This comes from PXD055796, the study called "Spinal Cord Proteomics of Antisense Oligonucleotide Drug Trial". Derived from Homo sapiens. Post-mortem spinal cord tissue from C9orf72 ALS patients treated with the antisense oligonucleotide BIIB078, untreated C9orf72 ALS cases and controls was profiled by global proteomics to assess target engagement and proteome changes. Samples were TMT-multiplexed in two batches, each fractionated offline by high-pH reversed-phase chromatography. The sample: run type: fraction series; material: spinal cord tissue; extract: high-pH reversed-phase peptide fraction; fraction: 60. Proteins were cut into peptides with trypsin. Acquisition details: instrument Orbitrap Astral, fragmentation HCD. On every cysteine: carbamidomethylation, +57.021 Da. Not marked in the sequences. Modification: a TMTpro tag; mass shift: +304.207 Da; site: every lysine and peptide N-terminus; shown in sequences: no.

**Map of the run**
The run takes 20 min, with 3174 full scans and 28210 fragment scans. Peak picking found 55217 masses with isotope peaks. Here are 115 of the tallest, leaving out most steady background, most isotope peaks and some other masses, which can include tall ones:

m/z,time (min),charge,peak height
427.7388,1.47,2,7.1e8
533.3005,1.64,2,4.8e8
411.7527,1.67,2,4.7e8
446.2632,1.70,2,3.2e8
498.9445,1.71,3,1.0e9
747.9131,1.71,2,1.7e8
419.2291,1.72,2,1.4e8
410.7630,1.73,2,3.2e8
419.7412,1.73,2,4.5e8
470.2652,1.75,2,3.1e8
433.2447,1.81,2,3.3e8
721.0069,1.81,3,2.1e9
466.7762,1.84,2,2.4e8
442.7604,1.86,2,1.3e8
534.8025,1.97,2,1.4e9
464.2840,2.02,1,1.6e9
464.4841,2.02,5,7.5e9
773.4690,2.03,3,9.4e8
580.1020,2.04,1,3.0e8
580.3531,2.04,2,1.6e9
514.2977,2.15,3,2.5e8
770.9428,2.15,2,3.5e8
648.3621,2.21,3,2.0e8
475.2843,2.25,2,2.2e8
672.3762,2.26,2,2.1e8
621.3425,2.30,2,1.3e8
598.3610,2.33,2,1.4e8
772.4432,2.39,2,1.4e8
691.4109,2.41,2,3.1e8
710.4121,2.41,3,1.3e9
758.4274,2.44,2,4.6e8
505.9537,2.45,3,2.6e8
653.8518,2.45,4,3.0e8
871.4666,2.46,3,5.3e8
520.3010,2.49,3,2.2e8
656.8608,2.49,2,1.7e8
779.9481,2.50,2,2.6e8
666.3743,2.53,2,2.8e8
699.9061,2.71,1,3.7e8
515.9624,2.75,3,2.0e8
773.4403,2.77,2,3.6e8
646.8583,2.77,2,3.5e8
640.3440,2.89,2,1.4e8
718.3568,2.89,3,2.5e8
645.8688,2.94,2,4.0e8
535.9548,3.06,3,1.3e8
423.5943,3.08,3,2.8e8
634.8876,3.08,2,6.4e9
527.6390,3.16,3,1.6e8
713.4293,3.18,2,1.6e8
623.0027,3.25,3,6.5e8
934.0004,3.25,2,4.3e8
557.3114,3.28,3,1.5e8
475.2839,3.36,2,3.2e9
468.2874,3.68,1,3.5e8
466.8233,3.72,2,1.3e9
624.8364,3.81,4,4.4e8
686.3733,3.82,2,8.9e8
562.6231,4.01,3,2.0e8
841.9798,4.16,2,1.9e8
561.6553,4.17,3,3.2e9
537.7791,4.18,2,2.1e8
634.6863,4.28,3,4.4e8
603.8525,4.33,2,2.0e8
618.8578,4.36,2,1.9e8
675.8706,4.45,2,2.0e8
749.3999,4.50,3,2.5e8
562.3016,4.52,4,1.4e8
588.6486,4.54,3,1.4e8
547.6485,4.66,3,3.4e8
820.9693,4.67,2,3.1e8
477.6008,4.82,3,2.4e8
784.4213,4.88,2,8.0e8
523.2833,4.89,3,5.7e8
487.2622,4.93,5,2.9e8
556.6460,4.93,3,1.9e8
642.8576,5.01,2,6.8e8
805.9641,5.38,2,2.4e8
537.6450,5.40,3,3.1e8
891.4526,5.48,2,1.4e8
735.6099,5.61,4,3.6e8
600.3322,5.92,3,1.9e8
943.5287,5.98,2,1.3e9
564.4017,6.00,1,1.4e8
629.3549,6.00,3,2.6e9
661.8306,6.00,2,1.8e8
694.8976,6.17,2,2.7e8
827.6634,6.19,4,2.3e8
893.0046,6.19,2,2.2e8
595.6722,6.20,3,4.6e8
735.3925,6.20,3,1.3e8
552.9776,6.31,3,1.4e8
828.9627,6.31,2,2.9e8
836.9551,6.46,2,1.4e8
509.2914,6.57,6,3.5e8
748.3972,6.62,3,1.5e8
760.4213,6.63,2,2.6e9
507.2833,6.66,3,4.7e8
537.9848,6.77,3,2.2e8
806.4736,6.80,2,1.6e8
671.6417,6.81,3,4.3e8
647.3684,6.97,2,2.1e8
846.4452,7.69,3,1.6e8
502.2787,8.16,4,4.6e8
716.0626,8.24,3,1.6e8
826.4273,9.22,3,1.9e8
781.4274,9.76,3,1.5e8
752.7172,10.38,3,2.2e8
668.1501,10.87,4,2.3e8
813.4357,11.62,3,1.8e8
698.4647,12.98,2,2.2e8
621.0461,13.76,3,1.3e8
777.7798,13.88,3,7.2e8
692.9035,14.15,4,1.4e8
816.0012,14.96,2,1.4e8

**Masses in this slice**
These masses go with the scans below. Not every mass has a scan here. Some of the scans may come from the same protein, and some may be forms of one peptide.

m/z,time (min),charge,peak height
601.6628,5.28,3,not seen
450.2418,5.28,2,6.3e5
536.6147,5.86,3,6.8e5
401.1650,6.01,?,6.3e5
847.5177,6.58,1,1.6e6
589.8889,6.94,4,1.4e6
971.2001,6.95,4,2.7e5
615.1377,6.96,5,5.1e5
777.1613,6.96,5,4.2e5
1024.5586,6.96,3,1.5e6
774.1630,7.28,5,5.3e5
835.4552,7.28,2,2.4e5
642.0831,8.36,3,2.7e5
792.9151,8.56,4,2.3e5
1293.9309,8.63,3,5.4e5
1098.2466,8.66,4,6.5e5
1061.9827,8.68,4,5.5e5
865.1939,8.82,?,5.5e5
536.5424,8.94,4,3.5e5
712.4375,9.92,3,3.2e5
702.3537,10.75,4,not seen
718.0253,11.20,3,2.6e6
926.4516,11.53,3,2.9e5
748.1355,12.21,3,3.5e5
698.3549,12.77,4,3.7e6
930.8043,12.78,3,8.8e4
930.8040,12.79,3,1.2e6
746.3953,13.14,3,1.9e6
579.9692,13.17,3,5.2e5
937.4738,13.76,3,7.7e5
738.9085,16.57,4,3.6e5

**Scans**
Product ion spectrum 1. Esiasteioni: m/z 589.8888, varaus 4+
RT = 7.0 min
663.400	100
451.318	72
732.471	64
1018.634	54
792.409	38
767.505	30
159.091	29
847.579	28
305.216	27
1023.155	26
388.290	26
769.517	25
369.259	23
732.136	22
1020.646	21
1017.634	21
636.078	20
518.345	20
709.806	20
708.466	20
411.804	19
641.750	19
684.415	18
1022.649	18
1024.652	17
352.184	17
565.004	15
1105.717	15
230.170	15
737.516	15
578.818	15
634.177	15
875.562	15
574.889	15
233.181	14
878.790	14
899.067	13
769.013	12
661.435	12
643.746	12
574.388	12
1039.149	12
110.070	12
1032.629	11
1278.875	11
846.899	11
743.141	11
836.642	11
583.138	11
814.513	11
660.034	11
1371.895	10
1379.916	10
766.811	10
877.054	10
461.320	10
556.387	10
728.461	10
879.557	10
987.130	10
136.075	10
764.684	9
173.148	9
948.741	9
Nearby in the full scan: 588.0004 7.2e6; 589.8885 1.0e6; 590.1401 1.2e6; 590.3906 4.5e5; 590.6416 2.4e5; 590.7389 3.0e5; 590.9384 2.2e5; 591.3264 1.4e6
Matches:
  KIANLLKPDK (confidence 99%)
Protein: Retinol-binding protein 1 (RBP1, P09455)
Labelled peaks: tag ion (305.216), b1^2 (369.259), y1 (451.318), b3^2 (461.320), b4^2 (518.345), b5^2 (574.889), b9^3 (636.078), y6^2 (661.435), y3 (663.400), b1 (737.516), b7^2 (847.579), b4-NH3 (1018.634)

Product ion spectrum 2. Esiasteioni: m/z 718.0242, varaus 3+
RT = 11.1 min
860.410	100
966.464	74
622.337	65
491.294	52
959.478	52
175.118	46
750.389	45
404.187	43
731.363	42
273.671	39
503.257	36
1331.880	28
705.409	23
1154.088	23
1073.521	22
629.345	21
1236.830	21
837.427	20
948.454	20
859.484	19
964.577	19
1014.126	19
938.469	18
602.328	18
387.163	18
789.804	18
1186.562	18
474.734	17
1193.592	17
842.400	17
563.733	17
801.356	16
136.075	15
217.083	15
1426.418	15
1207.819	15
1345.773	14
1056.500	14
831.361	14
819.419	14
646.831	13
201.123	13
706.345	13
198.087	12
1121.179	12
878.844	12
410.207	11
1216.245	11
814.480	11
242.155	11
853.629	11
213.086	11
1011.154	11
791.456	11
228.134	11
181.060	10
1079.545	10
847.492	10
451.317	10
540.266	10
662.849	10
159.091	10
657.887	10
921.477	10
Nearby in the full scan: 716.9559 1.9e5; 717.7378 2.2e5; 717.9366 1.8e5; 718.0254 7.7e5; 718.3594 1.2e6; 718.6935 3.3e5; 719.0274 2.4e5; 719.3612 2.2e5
Matches:
  WMQSELNVEEVVNDR (confidence 99%)
Protein: Protein MIX23 (MIX23, Q4VC31)
Labelled peaks: imm(W) (159.091), y1 (175.118), int. SE (217.083), int. LN (228.134), y3-NH3 (387.163), y3 (404.187), b1 (491.294), y4 (503.257), y5 (602.328), b2 (622.337), y6 (731.363), b3 (750.389), b4-H2O (819.419), b4 (837.427), y7-H2O (842.400), y7 (860.410), a5 (938.469), b5-H2O (948.454), y8 (959.478), b5 (966.464), y9-NH3 (1056.500), y9 (1073.521), b6 (1079.545), b7 (1193.592)

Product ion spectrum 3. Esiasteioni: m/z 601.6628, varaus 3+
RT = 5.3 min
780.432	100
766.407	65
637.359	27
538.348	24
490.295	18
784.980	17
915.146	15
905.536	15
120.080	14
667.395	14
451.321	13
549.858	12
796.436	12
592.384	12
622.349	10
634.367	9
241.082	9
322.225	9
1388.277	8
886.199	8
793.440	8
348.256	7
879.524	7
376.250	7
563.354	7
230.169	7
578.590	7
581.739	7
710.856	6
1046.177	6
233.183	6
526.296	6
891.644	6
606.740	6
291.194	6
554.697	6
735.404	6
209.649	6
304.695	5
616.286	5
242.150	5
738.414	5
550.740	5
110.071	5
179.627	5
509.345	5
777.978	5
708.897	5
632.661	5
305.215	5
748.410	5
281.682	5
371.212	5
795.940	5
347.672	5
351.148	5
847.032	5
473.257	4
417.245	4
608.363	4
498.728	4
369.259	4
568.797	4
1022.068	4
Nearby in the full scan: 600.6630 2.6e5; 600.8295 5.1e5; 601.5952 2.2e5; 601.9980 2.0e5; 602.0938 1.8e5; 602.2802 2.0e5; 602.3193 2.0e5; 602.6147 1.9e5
Matches:
  AGGFEIQEESK (confidence 99%)
Protein: Protein mono-ADP-ribosyltransferase PARP9 (PARP9, Q8IXQ6)
Labelled peaks: imm(F) (120.080), tag ion (305.215), a1 (348.256), b1 (376.250), y1 (451.321), b3 (490.295), y2 (538.348), b4 (637.359), y3 (667.395), a5 (738.414), b5 (766.407), y4 (796.436)

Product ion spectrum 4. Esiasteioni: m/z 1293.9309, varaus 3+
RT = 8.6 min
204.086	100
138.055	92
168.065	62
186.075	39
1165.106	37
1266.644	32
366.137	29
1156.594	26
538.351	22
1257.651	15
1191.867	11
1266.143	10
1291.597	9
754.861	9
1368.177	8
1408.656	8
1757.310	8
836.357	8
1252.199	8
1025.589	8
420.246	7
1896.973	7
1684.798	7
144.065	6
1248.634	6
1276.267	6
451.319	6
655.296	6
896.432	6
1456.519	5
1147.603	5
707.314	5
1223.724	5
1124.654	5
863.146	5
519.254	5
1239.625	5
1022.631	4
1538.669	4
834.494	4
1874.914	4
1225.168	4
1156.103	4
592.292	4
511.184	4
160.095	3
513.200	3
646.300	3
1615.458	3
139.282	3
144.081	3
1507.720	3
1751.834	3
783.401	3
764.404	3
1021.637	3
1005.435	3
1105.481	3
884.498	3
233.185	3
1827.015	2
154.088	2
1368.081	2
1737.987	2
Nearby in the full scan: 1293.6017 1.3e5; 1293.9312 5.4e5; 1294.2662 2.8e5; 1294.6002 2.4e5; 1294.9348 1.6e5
Matches:
  DGDDEWTSVVVANVSK, glycosylated (about 1550 Da of glycan, composition uncertain), taking the precursor as the M+1 isotope peak (confidence 90%)
Protein: Neuronal cell adhesion molecule (NRCAM, Q92823)
Labelled peaks: HexNAc fragment (138.055), HexNAc fragment (144.065), HexNAc-2H2O (168.065), HexNAc-H2O (186.075), HexNAc (204.086), HexHexNAc (366.137), y1 (451.319), y2 (538.351), b3 (592.292), b4 (707.314), b5 (836.357), b7-H2O (1105.481), Y0^2 (1165.106), Y1^2 (1266.644), Y2^2 (1368.177), b10 (1408.656), b11 (1507.720)

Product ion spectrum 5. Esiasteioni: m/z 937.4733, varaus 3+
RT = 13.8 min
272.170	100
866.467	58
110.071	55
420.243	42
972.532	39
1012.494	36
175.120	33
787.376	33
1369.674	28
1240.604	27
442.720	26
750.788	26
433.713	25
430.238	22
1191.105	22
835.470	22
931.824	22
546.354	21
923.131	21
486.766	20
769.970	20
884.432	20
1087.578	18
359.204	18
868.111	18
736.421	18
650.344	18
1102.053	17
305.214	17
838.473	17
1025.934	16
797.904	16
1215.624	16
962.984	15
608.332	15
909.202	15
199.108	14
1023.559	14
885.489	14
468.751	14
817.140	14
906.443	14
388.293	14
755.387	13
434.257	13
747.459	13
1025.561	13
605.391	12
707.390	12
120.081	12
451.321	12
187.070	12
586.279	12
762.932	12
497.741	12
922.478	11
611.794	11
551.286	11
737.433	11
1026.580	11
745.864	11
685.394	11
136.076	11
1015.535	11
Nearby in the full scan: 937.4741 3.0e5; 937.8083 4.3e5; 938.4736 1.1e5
Matches:
  DFTSEQIDEILQN(+0.98)HTEIVFAR (confidence 80%)
  DFTSEQIDEILQ(+0.98)NHTEIVFAR (confidence 10%)
Positional isomers that this scan does not fully resolve.
Protein: Sodium/potassium-transporting ATPase subunit alpha-3 (ATP1A3, P13637)
Labelled peaks under the best match: imm(H) (110.071), imm(F) (120.081), y1 (175.120), tag ion (305.214), y6-NH3^2 (359.204), b1 (420.243), y8^2 (486.766), b3-H2O (650.344), b4 (755.387), y7 (835.470), b5 (884.432), y8 (972.532), b6 (1012.494), y10 (1215.624), b8 (1240.604)

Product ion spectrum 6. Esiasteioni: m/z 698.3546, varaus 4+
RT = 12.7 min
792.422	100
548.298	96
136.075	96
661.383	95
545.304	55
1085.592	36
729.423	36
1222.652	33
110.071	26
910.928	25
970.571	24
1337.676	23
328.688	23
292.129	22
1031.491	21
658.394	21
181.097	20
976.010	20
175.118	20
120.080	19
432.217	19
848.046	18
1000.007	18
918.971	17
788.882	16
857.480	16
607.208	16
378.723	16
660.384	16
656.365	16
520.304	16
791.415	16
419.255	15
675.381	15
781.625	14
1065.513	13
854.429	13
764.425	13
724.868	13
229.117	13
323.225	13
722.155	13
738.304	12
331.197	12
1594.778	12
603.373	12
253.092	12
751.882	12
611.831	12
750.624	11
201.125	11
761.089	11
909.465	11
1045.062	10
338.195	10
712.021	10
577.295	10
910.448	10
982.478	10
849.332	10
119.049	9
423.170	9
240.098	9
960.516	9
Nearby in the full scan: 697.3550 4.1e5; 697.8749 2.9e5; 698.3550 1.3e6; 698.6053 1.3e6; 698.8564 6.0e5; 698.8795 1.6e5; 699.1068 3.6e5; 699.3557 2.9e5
Matches:
  NELMYQLEQDHDLQAILQER (confidence 99%)
Protein: ATP-dependent RNA helicase A (DHX9, Q08211)
Labelled peaks: imm(H) (110.071), imm(Y) (136.075), y1 (175.118), int. DL-CO (201.125), int. DL (229.117), int. DH (253.092), int. YQ (292.129), b1 (419.255), int. MYQ (423.170), y3 (432.217), a2 (520.304), y4 (545.304), b2 (548.298), y10^2 (611.831), y5 (658.394), b3 (661.383), y6 (729.423), a4 (764.425), y13-H2O^2 (788.882), b4 (792.422), y14^2 (854.429), y7 (857.480), y15-H2O^2 (909.465), b12^2 (910.928), y8 (970.571), y16^2 (1000.007), b14^2 (1031.491), y17^2 (1065.513), y9 (1085.592), y10 (1222.652), y11 (1337.676), y13 (1594.778)

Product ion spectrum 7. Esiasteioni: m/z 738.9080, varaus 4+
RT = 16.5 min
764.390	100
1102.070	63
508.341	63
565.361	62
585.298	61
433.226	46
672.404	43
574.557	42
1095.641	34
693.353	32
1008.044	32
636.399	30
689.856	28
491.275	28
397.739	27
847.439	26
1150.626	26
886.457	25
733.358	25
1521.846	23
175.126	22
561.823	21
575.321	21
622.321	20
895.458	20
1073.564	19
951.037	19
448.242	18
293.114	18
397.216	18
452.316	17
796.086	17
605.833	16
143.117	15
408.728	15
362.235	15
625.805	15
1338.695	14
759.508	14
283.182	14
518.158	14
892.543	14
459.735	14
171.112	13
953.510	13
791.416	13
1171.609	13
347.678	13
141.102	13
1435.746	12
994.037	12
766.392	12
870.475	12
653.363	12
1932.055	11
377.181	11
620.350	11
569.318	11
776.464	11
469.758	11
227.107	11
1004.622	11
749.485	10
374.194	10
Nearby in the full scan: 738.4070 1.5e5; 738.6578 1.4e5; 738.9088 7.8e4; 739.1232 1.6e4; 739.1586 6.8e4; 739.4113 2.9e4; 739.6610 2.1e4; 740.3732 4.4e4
Matches:
  GEMAATPAGFAQLTHLLMGLAGGK selected as M+2 (confidence 90%)
Protein: Protein deacetylase HDAC6 (HDAC6, Q9UBN7)
Labelled peaks: y3^2 (283.182), b1 (362.235), b2 (491.275), y2 (508.341), y3 (565.361), b3 (622.321), y4 (636.399), b4 (693.353), y5 (749.485), b5 (764.390), b6-H2O (847.439), y16-NH3^2 (951.037)

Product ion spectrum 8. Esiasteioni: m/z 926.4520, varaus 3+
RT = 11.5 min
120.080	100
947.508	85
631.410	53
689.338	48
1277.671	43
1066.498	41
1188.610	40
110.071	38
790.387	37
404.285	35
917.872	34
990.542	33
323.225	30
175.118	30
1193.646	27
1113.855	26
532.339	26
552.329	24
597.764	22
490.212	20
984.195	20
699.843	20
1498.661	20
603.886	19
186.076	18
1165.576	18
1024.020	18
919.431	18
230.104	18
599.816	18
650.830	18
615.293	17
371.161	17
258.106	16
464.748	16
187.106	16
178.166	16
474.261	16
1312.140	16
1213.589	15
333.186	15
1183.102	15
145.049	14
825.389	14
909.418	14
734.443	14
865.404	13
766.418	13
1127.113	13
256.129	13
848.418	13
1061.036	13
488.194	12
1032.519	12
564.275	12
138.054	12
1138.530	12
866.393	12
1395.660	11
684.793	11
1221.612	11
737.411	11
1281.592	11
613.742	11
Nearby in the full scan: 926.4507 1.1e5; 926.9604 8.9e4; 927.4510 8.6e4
Matches:
  VGAVGDSGFVSSEDVFETGPAMASR selected as M+1 (confidence 99%)
Protein: Neuronal cell adhesion molecule (NRCAM, Q92823)
Labelled peaks: imm(F) (120.080), y1 (175.118), int. TGP (256.129), y3 (333.186), b1 (404.285), b3 (532.339), y6-NH3 (615.293), b4 (631.410), y7 (689.338), y8 (790.387), y9 (919.431), b8 (947.508), y10 (1066.498), y11 (1165.576), b10 (1193.646)

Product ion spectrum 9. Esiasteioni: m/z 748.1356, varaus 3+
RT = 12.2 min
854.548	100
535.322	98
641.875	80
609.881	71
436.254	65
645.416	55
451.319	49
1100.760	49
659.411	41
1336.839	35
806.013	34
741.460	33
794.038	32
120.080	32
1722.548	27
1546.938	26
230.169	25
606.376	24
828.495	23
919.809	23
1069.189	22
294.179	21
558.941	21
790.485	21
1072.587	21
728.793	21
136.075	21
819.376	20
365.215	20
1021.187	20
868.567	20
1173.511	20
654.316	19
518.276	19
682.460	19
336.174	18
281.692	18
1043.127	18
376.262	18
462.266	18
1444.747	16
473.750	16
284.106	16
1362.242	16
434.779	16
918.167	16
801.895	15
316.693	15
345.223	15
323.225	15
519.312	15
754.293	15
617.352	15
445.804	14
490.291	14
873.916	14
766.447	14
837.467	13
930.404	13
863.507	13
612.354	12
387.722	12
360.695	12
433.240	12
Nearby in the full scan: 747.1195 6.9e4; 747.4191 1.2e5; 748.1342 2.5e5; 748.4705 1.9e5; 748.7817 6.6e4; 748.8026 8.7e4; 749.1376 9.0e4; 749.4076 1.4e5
Matches:
  MVPPVQVSPLIKLGR (confidence 99%)
Protein: ATP synthase F(0) complex subunit e, mitochondrial (ATP5ME, P56385)
Labelled peaks: int. VPP (294.179), y3 (345.223), b1 (436.254), y5^2 (445.804), b2 (535.322), y12^2 (806.013), b5 (828.495), y13^2 (854.548), y7 (1100.760)

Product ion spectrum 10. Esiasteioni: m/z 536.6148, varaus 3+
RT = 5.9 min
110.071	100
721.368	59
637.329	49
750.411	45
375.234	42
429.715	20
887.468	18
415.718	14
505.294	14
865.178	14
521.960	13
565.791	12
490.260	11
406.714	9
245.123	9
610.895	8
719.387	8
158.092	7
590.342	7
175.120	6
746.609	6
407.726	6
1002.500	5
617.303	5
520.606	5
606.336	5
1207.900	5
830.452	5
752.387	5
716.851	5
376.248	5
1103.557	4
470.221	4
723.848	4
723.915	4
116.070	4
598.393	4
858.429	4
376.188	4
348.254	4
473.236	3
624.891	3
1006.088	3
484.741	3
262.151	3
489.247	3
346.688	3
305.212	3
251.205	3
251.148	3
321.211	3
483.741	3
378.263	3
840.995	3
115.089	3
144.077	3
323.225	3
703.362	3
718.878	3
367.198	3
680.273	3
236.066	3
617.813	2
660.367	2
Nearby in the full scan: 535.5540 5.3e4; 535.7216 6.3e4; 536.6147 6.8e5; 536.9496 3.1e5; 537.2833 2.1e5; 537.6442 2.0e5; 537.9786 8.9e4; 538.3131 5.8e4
Matches:
  AETDHLFDLSR (confidence 99%)
Protein: DNA methyltransferase 1-associated protein 1 (DMAP1, Q9NPF5)
Labelled peaks: imm(H) (110.071), y1-NH3 (158.092), y1 (175.120), y2-NH3 (245.123), int. HL (251.148), y2 (262.151), tag ion (305.212), a1 (348.254), y6-NH3^2 (367.198), y3 (375.234), int. LFD (376.188), b1 (376.248), b5^2 (429.715), y4-NH3 (473.236), y4 (490.260), b2 (505.294), b3 (606.336), b8^2 (617.303), y5 (637.329), b4-H2O (703.362), b4 (721.368), y6 (750.411), b5 (858.429), y7 (887.468), y8 (1002.500), y9 (1103.557)

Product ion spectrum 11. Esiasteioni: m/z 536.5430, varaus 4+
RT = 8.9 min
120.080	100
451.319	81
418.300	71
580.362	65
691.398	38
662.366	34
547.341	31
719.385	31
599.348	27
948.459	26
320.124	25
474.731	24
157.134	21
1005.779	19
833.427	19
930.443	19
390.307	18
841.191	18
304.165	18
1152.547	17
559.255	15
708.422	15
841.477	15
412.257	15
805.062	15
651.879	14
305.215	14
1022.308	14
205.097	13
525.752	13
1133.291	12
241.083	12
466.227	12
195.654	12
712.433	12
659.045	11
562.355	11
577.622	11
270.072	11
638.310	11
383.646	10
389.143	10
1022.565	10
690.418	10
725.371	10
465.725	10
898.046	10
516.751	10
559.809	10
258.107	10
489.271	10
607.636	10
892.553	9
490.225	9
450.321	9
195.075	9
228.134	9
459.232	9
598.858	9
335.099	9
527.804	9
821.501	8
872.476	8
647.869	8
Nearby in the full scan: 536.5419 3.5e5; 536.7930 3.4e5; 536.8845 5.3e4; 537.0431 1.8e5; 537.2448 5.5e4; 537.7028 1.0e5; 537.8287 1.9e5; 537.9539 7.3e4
Matches:
  IEDGNDFGVAIQEK (confidence 99%)
Protein: Proteasome activator complex subunit 2 (PSME2, Q9UL46)
Labelled peaks: imm(F) (120.080), int. FG (205.097), int. GVA (228.134), int. QE (258.107), int. FGV (304.165), tag ion (305.215), int. DFG (320.124), a1 (390.307), int. VAIQ (412.257), b1 (418.300), y1 (451.319), b2 (547.341), y2-H2O (562.355), y2 (580.362), b3 (662.366), y3-H2O (690.418), y3-NH3 (691.398), y3 (708.422), b4 (719.385), y4 (821.501), b5 (833.427), y5 (892.553), b6-H2O (930.443), b6 (948.459), b8 (1152.547)

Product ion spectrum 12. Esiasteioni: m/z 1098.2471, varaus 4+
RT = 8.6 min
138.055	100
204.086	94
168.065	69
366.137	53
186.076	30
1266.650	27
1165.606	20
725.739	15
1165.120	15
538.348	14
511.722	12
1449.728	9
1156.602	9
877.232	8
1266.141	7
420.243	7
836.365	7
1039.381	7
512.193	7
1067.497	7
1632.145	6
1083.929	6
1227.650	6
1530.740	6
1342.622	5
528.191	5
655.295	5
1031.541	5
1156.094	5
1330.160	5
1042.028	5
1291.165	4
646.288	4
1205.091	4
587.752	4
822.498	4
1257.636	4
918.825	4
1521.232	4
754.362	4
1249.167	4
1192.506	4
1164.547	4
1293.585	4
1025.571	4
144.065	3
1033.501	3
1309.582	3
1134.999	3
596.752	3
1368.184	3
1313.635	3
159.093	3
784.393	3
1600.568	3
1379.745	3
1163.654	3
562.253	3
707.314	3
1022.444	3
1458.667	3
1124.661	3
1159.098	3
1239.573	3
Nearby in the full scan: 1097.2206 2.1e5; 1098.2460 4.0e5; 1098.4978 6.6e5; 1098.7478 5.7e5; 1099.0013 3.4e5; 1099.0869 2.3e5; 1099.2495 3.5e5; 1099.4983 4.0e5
Matches:
  DGDDEWTSVVVANVSK, glycosylated (about 2061 Da of glycan, composition uncertain) (confidence 90%)
Protein: Neuronal cell adhesion molecule (NRCAM, Q92823)
Labelled peaks: HexNAc fragment (138.055), HexNAc fragment (144.065), imm(W) (159.093), HexNAc-2H2O (168.065), HexNAc-H2O (186.076), HexNAc (204.086), HexHexNAc (366.137), b1 (420.243), HexHexNAcFuc (512.193), Hex2HexNAc (528.191), y2 (538.348), b4 (707.314), y5 (822.498), b5 (836.365), b6 (1022.444), Y0^2 (1165.120), b8-H2O (1192.506), Y1^2 (1266.650), b9 (1309.582), Y2^2 (1368.184)

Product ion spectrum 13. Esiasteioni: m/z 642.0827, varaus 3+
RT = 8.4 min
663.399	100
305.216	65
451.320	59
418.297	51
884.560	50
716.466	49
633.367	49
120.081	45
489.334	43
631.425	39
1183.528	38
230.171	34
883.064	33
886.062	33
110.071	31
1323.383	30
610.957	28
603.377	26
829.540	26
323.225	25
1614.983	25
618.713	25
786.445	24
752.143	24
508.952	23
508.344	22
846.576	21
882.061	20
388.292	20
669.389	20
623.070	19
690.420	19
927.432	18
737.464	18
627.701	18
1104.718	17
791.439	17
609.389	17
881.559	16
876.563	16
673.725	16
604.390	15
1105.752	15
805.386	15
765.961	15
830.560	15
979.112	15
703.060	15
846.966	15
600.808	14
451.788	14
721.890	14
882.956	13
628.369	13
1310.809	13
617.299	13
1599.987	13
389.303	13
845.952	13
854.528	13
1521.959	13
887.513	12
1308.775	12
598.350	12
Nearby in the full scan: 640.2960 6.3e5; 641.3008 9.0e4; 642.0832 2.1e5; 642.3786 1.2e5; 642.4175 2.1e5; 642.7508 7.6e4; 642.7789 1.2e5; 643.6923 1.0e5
Relative to scan 1, this peptide measures about 432.30 Da lighter. Shared peaks include scan 1's y1 and y3. Shifted by that mass, divided by the ion's charge: scan 1's b7^2 to 631.425 (b6^2 here).
Matches:
  IANLLKPDK (confidence 99%)
Protein: Retinol-binding protein 1 (RBP1, P09455)
Labelled peaks: tag ion (305.216), b1 (418.297), y1 (451.320), b2 (489.334), b3 (603.377), b6^2 (631.425), y3 (663.399), b4 (716.466), b8^2 (737.464), b5 (829.540)

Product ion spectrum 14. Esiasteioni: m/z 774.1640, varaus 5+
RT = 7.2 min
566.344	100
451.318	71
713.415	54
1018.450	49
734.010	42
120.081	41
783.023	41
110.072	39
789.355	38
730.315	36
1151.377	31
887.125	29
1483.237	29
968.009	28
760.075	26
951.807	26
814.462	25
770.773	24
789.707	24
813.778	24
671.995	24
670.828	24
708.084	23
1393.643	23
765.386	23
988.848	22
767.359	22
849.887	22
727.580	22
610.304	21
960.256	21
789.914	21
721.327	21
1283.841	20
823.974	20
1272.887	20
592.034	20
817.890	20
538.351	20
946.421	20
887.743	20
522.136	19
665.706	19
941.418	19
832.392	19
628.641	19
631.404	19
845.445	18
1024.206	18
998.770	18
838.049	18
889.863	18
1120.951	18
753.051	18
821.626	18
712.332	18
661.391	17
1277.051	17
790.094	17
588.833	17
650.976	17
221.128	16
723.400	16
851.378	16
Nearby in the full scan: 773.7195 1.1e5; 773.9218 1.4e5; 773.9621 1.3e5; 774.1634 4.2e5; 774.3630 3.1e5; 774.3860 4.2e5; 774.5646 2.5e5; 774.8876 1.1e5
Matches:
  M(+15.99)TVAHMWFDNQIHEADTTEDQSGTSFDK selected as M+1 (confidence 60%)
Protein: Sodium/potassium-transporting ATPase subunit alpha-3 (ATP1A3, P13637), if the peptide is right
Labelled peaks: imm(H) (110.072), imm(F) (120.081), y1 (451.318), y2 (566.344), y3 (713.415), b4 (723.400), b11-H2O^2 (832.392)

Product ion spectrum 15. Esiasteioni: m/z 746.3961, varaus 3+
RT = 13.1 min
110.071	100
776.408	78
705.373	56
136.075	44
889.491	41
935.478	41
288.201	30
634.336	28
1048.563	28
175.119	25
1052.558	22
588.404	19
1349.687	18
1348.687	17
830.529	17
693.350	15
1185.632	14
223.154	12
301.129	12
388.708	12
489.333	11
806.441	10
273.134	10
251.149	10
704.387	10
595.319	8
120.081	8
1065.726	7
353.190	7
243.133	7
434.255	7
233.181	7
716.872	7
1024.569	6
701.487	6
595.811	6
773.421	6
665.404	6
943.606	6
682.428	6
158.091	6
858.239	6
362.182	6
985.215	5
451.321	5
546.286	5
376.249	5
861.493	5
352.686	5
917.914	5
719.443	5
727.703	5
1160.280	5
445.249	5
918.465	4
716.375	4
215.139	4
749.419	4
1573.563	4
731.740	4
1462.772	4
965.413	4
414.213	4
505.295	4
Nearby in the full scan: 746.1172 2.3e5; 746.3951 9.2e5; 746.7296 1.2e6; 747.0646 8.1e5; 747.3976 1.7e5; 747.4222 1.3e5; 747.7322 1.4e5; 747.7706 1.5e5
Matches:
  EAEAAIYHLQ(+0.98)LFEELR (confidence 99%)
Protein: Pyruvate kinase PKM (PKM, P14618)
Labelled peaks: imm(H) (110.071), imm(F) (120.081), imm(Y) (136.075), y1-NH3 (158.091), y1 (175.119), int. LQ(+0.98)-CO (215.139), int. HL-CO (223.154), int. LQ(+0.98) (243.133), int. HL (251.149), int. YH-CO (273.134), y2 (288.201), int. YH (301.129), int. IYH (414.213), b1 (434.255), b2 (505.295), y4 (546.286), b8^2 (595.319), b3 (634.336), y5 (693.350), b4 (705.373), b10^2 (716.375), b10^2 isotope (716.872), b5 (776.408), y6 (806.441), a6 (861.493), b6 (889.491), y7-NH3 (918.465), y7 (935.478), y8 (1048.563), b7 (1052.558), y9 (1185.632), y10 (1348.687), y10 isotope (1349.687)

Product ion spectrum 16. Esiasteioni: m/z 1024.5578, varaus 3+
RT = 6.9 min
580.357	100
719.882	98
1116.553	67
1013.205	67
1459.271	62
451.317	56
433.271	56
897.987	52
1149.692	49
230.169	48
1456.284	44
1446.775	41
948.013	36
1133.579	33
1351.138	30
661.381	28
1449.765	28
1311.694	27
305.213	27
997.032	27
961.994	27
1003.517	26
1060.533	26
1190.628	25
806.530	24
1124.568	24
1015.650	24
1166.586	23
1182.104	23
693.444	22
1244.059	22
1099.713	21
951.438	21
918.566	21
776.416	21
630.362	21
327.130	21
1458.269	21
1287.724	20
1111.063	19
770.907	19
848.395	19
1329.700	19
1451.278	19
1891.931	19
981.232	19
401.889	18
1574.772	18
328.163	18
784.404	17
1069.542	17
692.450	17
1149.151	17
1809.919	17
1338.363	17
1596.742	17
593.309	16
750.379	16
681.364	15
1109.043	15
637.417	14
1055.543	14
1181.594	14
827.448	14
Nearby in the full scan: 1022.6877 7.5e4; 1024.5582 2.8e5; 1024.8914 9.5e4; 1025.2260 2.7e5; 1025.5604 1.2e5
Matches:
  QLDDKDDEINQQSQLIEK (confidence 99%)
Protein: Kinesin heavy chain isoform 5A (KIF5A, Q12840)
Labelled peaks: tag ion (305.213), b1 (433.271), y1 (451.317), y2 (580.357), y8-H2O^2 (630.362), b3 (661.381), y3 (693.444), b7^2 (719.882), b4 (776.416), b8^2 (784.404), y4 (806.530), b11^2 (961.994), b13-H2O^2 (1060.533), b13^2 (1069.542), b14-H2O^2 (1124.568), b14^2 (1133.579), y7 (1149.692), b15-NH3^2 (1181.594), b15-NH3^2 isotope (1182.104), y17-NH3^2 (1311.694)

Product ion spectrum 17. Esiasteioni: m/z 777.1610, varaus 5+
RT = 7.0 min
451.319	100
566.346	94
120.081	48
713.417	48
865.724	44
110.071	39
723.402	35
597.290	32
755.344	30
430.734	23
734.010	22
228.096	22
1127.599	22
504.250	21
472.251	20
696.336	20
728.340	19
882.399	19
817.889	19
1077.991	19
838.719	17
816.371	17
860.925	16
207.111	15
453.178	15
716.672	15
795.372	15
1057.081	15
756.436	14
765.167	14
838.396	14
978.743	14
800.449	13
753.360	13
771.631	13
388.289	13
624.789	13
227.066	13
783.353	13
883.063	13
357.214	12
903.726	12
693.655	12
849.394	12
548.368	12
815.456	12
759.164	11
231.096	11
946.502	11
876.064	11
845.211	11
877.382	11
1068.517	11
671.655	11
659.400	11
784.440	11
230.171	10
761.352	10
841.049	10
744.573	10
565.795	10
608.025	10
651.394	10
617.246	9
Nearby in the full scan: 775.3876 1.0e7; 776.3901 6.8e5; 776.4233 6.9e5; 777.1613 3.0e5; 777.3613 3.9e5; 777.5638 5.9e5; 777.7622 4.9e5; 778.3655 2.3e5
Matches:
  M(+15.99)TVAHM(+15.99)WFDNQIHEADTTEDQSGTSFDK (confidence 90%)
Protein: Sodium/potassium-transporting ATPase subunit alpha-3 (ATP1A3, P13637)
Labelled peaks: imm(H) (110.071), imm(F) (120.081), int. TE (231.096), y3^2 (357.214), b5^2 (430.734), y1 (451.319), b6^2 (504.250), y2 (566.346), b7^2 (597.290), b4-CH4SO (659.400), y3 (713.417), b15^3 (716.672), b4 (723.402), b9^2 (728.340), y4 (800.449), b11^2 (849.394), b20^3 (903.726)

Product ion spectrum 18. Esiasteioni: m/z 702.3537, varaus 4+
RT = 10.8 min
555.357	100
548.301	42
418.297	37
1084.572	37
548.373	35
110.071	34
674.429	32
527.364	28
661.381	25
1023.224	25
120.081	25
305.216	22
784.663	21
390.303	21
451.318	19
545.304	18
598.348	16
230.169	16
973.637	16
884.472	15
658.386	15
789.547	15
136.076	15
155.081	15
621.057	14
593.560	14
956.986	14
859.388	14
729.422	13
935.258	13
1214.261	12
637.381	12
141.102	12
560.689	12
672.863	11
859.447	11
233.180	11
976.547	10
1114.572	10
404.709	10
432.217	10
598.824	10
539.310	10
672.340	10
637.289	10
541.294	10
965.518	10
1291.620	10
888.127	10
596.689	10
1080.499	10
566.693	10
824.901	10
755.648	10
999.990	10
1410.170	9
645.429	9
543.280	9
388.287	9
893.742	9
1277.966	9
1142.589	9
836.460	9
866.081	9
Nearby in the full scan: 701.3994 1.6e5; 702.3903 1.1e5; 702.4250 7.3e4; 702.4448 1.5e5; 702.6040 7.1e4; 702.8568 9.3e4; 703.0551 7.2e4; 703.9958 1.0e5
Compared with scan 6, the neutral mass is about 16.00 Da heavier. Recurring here: scan 6's b2, b3, y3, y4, y5, y6 and y16^2.
Matches:
  NELM(+15.99)YQLEQDHDLQAILQER (confidence 90%)
Protein: ATP-dependent RNA helicase A (DHX9, Q08211)
Labelled peaks: imm(H) (110.071), imm(Y) (136.076), tag ion (305.216), y3 (432.217), y4 (545.304), b2 (548.301), y5 (658.386), b3 (661.381), y6 (729.422), y16^2 (999.990)

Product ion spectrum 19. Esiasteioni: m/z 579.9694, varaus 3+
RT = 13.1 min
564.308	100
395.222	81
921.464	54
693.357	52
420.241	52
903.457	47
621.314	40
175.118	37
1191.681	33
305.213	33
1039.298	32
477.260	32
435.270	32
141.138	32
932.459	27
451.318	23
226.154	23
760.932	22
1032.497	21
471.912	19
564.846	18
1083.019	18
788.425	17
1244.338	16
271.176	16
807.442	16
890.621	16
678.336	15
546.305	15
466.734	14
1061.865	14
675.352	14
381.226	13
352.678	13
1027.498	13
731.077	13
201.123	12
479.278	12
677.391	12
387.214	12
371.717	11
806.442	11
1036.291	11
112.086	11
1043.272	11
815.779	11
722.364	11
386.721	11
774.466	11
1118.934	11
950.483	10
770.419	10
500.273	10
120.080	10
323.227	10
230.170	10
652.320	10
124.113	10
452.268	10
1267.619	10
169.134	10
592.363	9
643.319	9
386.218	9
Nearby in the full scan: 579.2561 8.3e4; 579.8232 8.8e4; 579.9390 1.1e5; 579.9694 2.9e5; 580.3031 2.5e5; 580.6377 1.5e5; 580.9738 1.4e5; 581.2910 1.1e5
Matches:
  N(-17.03)GSGTLDLEEFLR (confidence 70%)
Protein: Calcyphosin (CAPS, Q13938), if the peptide is right
Labelled peaks: imm(R-NH3) (112.086), imm(F) (120.080), y1 (175.118), y2-NH3 (271.176), tag ion (305.213), y3 (435.270), y4-H2O (546.305), y4 (564.308), y5-H2O (675.352), y5 (693.357), y6-H2O (788.425), y6 (806.442), y7-H2O (903.457), y7 (921.464), b7 (932.459)

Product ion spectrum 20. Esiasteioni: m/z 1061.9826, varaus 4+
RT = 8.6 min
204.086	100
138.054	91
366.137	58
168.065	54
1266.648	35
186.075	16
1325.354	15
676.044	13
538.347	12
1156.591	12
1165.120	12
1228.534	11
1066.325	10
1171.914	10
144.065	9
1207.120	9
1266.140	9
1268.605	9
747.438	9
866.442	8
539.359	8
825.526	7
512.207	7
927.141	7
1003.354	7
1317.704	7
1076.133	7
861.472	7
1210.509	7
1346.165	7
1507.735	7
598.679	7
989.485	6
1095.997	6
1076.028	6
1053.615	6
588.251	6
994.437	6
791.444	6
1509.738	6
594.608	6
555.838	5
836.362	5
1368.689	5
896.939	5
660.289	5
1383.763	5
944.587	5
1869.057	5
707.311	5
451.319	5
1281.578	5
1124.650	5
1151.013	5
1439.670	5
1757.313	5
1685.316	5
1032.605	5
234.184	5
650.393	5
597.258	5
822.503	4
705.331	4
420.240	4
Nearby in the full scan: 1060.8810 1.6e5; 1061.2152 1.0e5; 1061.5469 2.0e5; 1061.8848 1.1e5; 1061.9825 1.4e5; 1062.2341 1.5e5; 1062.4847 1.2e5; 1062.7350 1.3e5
Matches:
  DGDDEWTSVVVANVSK, glycosylated (about 1915 Da of glycan, composition uncertain), taking the precursor as the M+1 isotope peak (confidence 90%)
Protein: Neuronal cell adhesion molecule (NRCAM, Q92823)
Labelled peaks: HexNAc fragment (138.054), HexNAc fragment (144.065), HexNAc-2H2O (168.065), HexNAc-H2O (186.075), HexNAc (204.086), HexHexNAc (366.137), b1 (420.240), y1 (451.319), HexHexNAcFuc (512.207), y2 (538.347), b4 (707.311), y11^2 (747.438), y5 (822.503), b5 (836.362), Y0^2 (1165.120), b8 (1210.509), Y1^2 (1266.648), b11 (1507.735)

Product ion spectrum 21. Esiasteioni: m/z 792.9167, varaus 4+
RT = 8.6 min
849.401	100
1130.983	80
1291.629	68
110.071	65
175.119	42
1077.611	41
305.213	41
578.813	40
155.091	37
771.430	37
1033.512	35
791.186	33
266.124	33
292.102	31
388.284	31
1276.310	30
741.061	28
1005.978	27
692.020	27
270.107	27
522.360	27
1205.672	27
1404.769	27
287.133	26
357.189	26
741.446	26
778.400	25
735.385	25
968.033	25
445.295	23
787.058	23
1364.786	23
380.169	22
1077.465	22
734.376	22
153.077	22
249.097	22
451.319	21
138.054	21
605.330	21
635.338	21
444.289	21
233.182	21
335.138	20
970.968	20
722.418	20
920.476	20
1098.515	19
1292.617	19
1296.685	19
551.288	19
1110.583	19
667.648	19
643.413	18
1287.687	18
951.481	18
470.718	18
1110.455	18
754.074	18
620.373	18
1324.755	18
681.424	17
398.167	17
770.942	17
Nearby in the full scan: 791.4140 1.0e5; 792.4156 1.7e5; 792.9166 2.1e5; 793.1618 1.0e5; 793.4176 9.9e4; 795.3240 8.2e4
Matches:
  NWEDVPGDQVKPDQYTEALAQR selected as M+1 (confidence 60%)
Protein: Myomegalin (PDE4DIP, Q5VU43), if the peptide is right
Labelled peaks: y1 (175.119), tag ion (305.213), y3-NH3 (357.189), b2 (605.330), b3 (734.376), b3 isotope (735.385), b4 (849.401), y8 (951.481), y17^2 (1110.583), y11 (1291.629)

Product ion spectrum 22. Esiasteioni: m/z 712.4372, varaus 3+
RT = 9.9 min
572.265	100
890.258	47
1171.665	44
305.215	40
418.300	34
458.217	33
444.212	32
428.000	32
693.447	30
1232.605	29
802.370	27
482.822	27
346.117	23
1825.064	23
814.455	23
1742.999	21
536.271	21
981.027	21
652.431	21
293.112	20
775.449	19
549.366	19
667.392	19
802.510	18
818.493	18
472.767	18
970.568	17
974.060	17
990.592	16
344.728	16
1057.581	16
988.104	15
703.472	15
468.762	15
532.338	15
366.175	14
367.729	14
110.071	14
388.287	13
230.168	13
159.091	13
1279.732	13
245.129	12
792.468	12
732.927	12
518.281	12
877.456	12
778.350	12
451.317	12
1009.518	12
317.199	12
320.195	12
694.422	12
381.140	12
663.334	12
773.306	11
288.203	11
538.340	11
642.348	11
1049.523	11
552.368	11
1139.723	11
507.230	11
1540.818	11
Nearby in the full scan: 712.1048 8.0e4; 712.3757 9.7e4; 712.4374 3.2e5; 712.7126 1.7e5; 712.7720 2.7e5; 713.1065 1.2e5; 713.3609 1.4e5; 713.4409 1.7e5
Matches:
  LNKPFLFDTK (confidence 99%)
Protein: Calnexin (CANX, P27824)
Labelled peaks: tag ion (305.215), b1 (418.300), y1 (451.317), b3^2 (482.822), b2 (532.338), y2 (552.368), b6-H2O^2 (652.431), y3 (667.392), b8^2 (792.468), y4 (814.455), y6-NH3 (1057.581), y7 (1171.665)

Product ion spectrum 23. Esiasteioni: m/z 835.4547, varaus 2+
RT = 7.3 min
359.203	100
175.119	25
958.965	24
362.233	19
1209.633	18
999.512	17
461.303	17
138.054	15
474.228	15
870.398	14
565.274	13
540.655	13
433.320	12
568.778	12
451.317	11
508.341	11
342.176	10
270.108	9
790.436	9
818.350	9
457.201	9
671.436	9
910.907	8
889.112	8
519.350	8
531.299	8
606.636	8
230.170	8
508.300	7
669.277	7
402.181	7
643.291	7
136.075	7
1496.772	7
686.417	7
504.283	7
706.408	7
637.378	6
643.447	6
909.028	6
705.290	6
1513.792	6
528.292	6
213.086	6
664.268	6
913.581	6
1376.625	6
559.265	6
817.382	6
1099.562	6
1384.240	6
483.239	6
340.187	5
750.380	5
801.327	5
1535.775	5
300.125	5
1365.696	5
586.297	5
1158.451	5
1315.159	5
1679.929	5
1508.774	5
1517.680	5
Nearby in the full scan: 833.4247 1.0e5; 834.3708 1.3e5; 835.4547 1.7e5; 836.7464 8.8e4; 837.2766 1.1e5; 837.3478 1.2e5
Matches:
  GVPIEIAPDDPSR (confidence 99%)
Protein: Neuronal cell adhesion molecule (NRCAM, Q92823)
Labelled peaks: y1 (175.119), int. PIE (340.187), y3-NH3 (342.176), y3 (359.203), b1 (362.233), y4-NH3 (457.201), b2 (461.303), y4 (474.228), a4 (643.447), y6-NH3 (669.277), b4 (671.436), b6 (913.581)

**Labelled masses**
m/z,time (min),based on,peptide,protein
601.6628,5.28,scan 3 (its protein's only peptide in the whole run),AGGFEIQEESK,PARP9 (rests on one peptide)
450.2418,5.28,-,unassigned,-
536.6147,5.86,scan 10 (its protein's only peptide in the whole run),AETDHLFDLSR,DMAP1 (rests on one peptide)
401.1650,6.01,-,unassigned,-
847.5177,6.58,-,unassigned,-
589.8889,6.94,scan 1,KIANLLKPDK,RBP1
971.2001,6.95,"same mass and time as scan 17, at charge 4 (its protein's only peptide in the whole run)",M(+15.99)TVAHM(+15.99)WFDNQIHEADTTEDQSGTSFDK,ATP1A3 (rests on one peptide)
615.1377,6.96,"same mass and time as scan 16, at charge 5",QLDDKDDEINQQSQLIEK,KIF5A
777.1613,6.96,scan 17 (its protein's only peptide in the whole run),M(+15.99)TVAHM(+15.99)WFDNQIHEADTTEDQSGTSFDK,ATP1A3 (rests on one peptide)
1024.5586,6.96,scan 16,QLDDKDDEINQQSQLIEK,KIF5A
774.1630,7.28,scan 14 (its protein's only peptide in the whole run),M(+15.99)TVAHMWFDNQIHEADTTEDQSGTSFDK selected as M+1 (uncertain),"ATP1A3, if the peptide is right (rests on one peptide)"
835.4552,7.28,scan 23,GVPIEIAPDDPSR,NRCAM
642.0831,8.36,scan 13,IANLLKPDK,RBP1
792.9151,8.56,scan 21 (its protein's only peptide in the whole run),NWEDVPGDQVKPDQYTEALAQR selected as M+1 (uncertain),"PDE4DIP, if the peptide is right (rests on one peptide)"
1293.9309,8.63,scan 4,"DGDDEWTSVVVANVSK plus an N-glycan near 1550 Da; its composition is open, taking the precursor as the M+1 isotope peak",NRCAM
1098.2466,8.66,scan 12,"DGDDEWTSVVVANVSK with an N-glycan of about 2061 Da, composition not settled",NRCAM
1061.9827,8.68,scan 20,"DGDDEWTSVVVANVSK carrying about 1915 Da of N-glycan of unsettled composition, taking the precursor as the M+1 isotope peak",NRCAM
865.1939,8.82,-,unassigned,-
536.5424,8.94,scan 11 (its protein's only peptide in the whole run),IEDGNDFGVAIQEK,PSME2 (rests on one peptide)
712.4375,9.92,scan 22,LNKPFLFDTK,CANX
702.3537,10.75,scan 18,NELM(+15.99)YQLEQDHDLQAILQER,DHX9
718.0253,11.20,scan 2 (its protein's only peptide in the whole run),WMQSELNVEEVVNDR,MIX23 (rests on one peptide)
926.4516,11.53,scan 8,VGAVGDSGFVSSEDVFETGPAMASR selected as M+1,NRCAM
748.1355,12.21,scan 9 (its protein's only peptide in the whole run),MVPPVQVSPLIKLGR,ATP5ME (rests on one peptide)
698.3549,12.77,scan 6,NELMYQLEQDHDLQAILQER,DHX9
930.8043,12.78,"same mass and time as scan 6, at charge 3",NELMYQLEQDHDLQAILQER,DHX9
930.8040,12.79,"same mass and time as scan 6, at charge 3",NELMYQLEQDHDLQAILQER,DHX9
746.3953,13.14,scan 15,EAEAAIYHLQ(+0.98)LFEELR,PKM
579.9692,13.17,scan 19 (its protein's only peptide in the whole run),N(-17.03)GSGTLDLEEFLR (uncertain),"CAPS, if the peptide is right (rests on one peptide)"
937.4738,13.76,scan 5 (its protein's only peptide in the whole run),DFTSEQIDEILQN(+0.98)HTEIVFAR (site uncertain),ATP1A3 (rests on one peptide)
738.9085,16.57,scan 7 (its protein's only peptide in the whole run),GEMAATPAGFAQLTHLLMGLAGGK selected as M+2,HDAC6 (rests on one peptide)

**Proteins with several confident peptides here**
- Scans 1 and 13: 2 peptides of Retinol-binding protein 1 (RBP1, P09455). These scans cover residues 32-41 of its 135 residues.
- Scans 4, 8, 12, 20 and 23: 3 peptides of Neuronal cell adhesion molecule (NRCAM, Q92823). These scans cover residues 398-410, 790-805 and 1136-1160 of its 1304 residues.
- Scans 5 and 17: 2 peptides of Sodium/potassium-transporting ATPase subunit alpha-3 (ATP1A3, P13637). These scans cover residues 376-403 and 662-682 of its 1013 residues. Scan 14 may belong here too.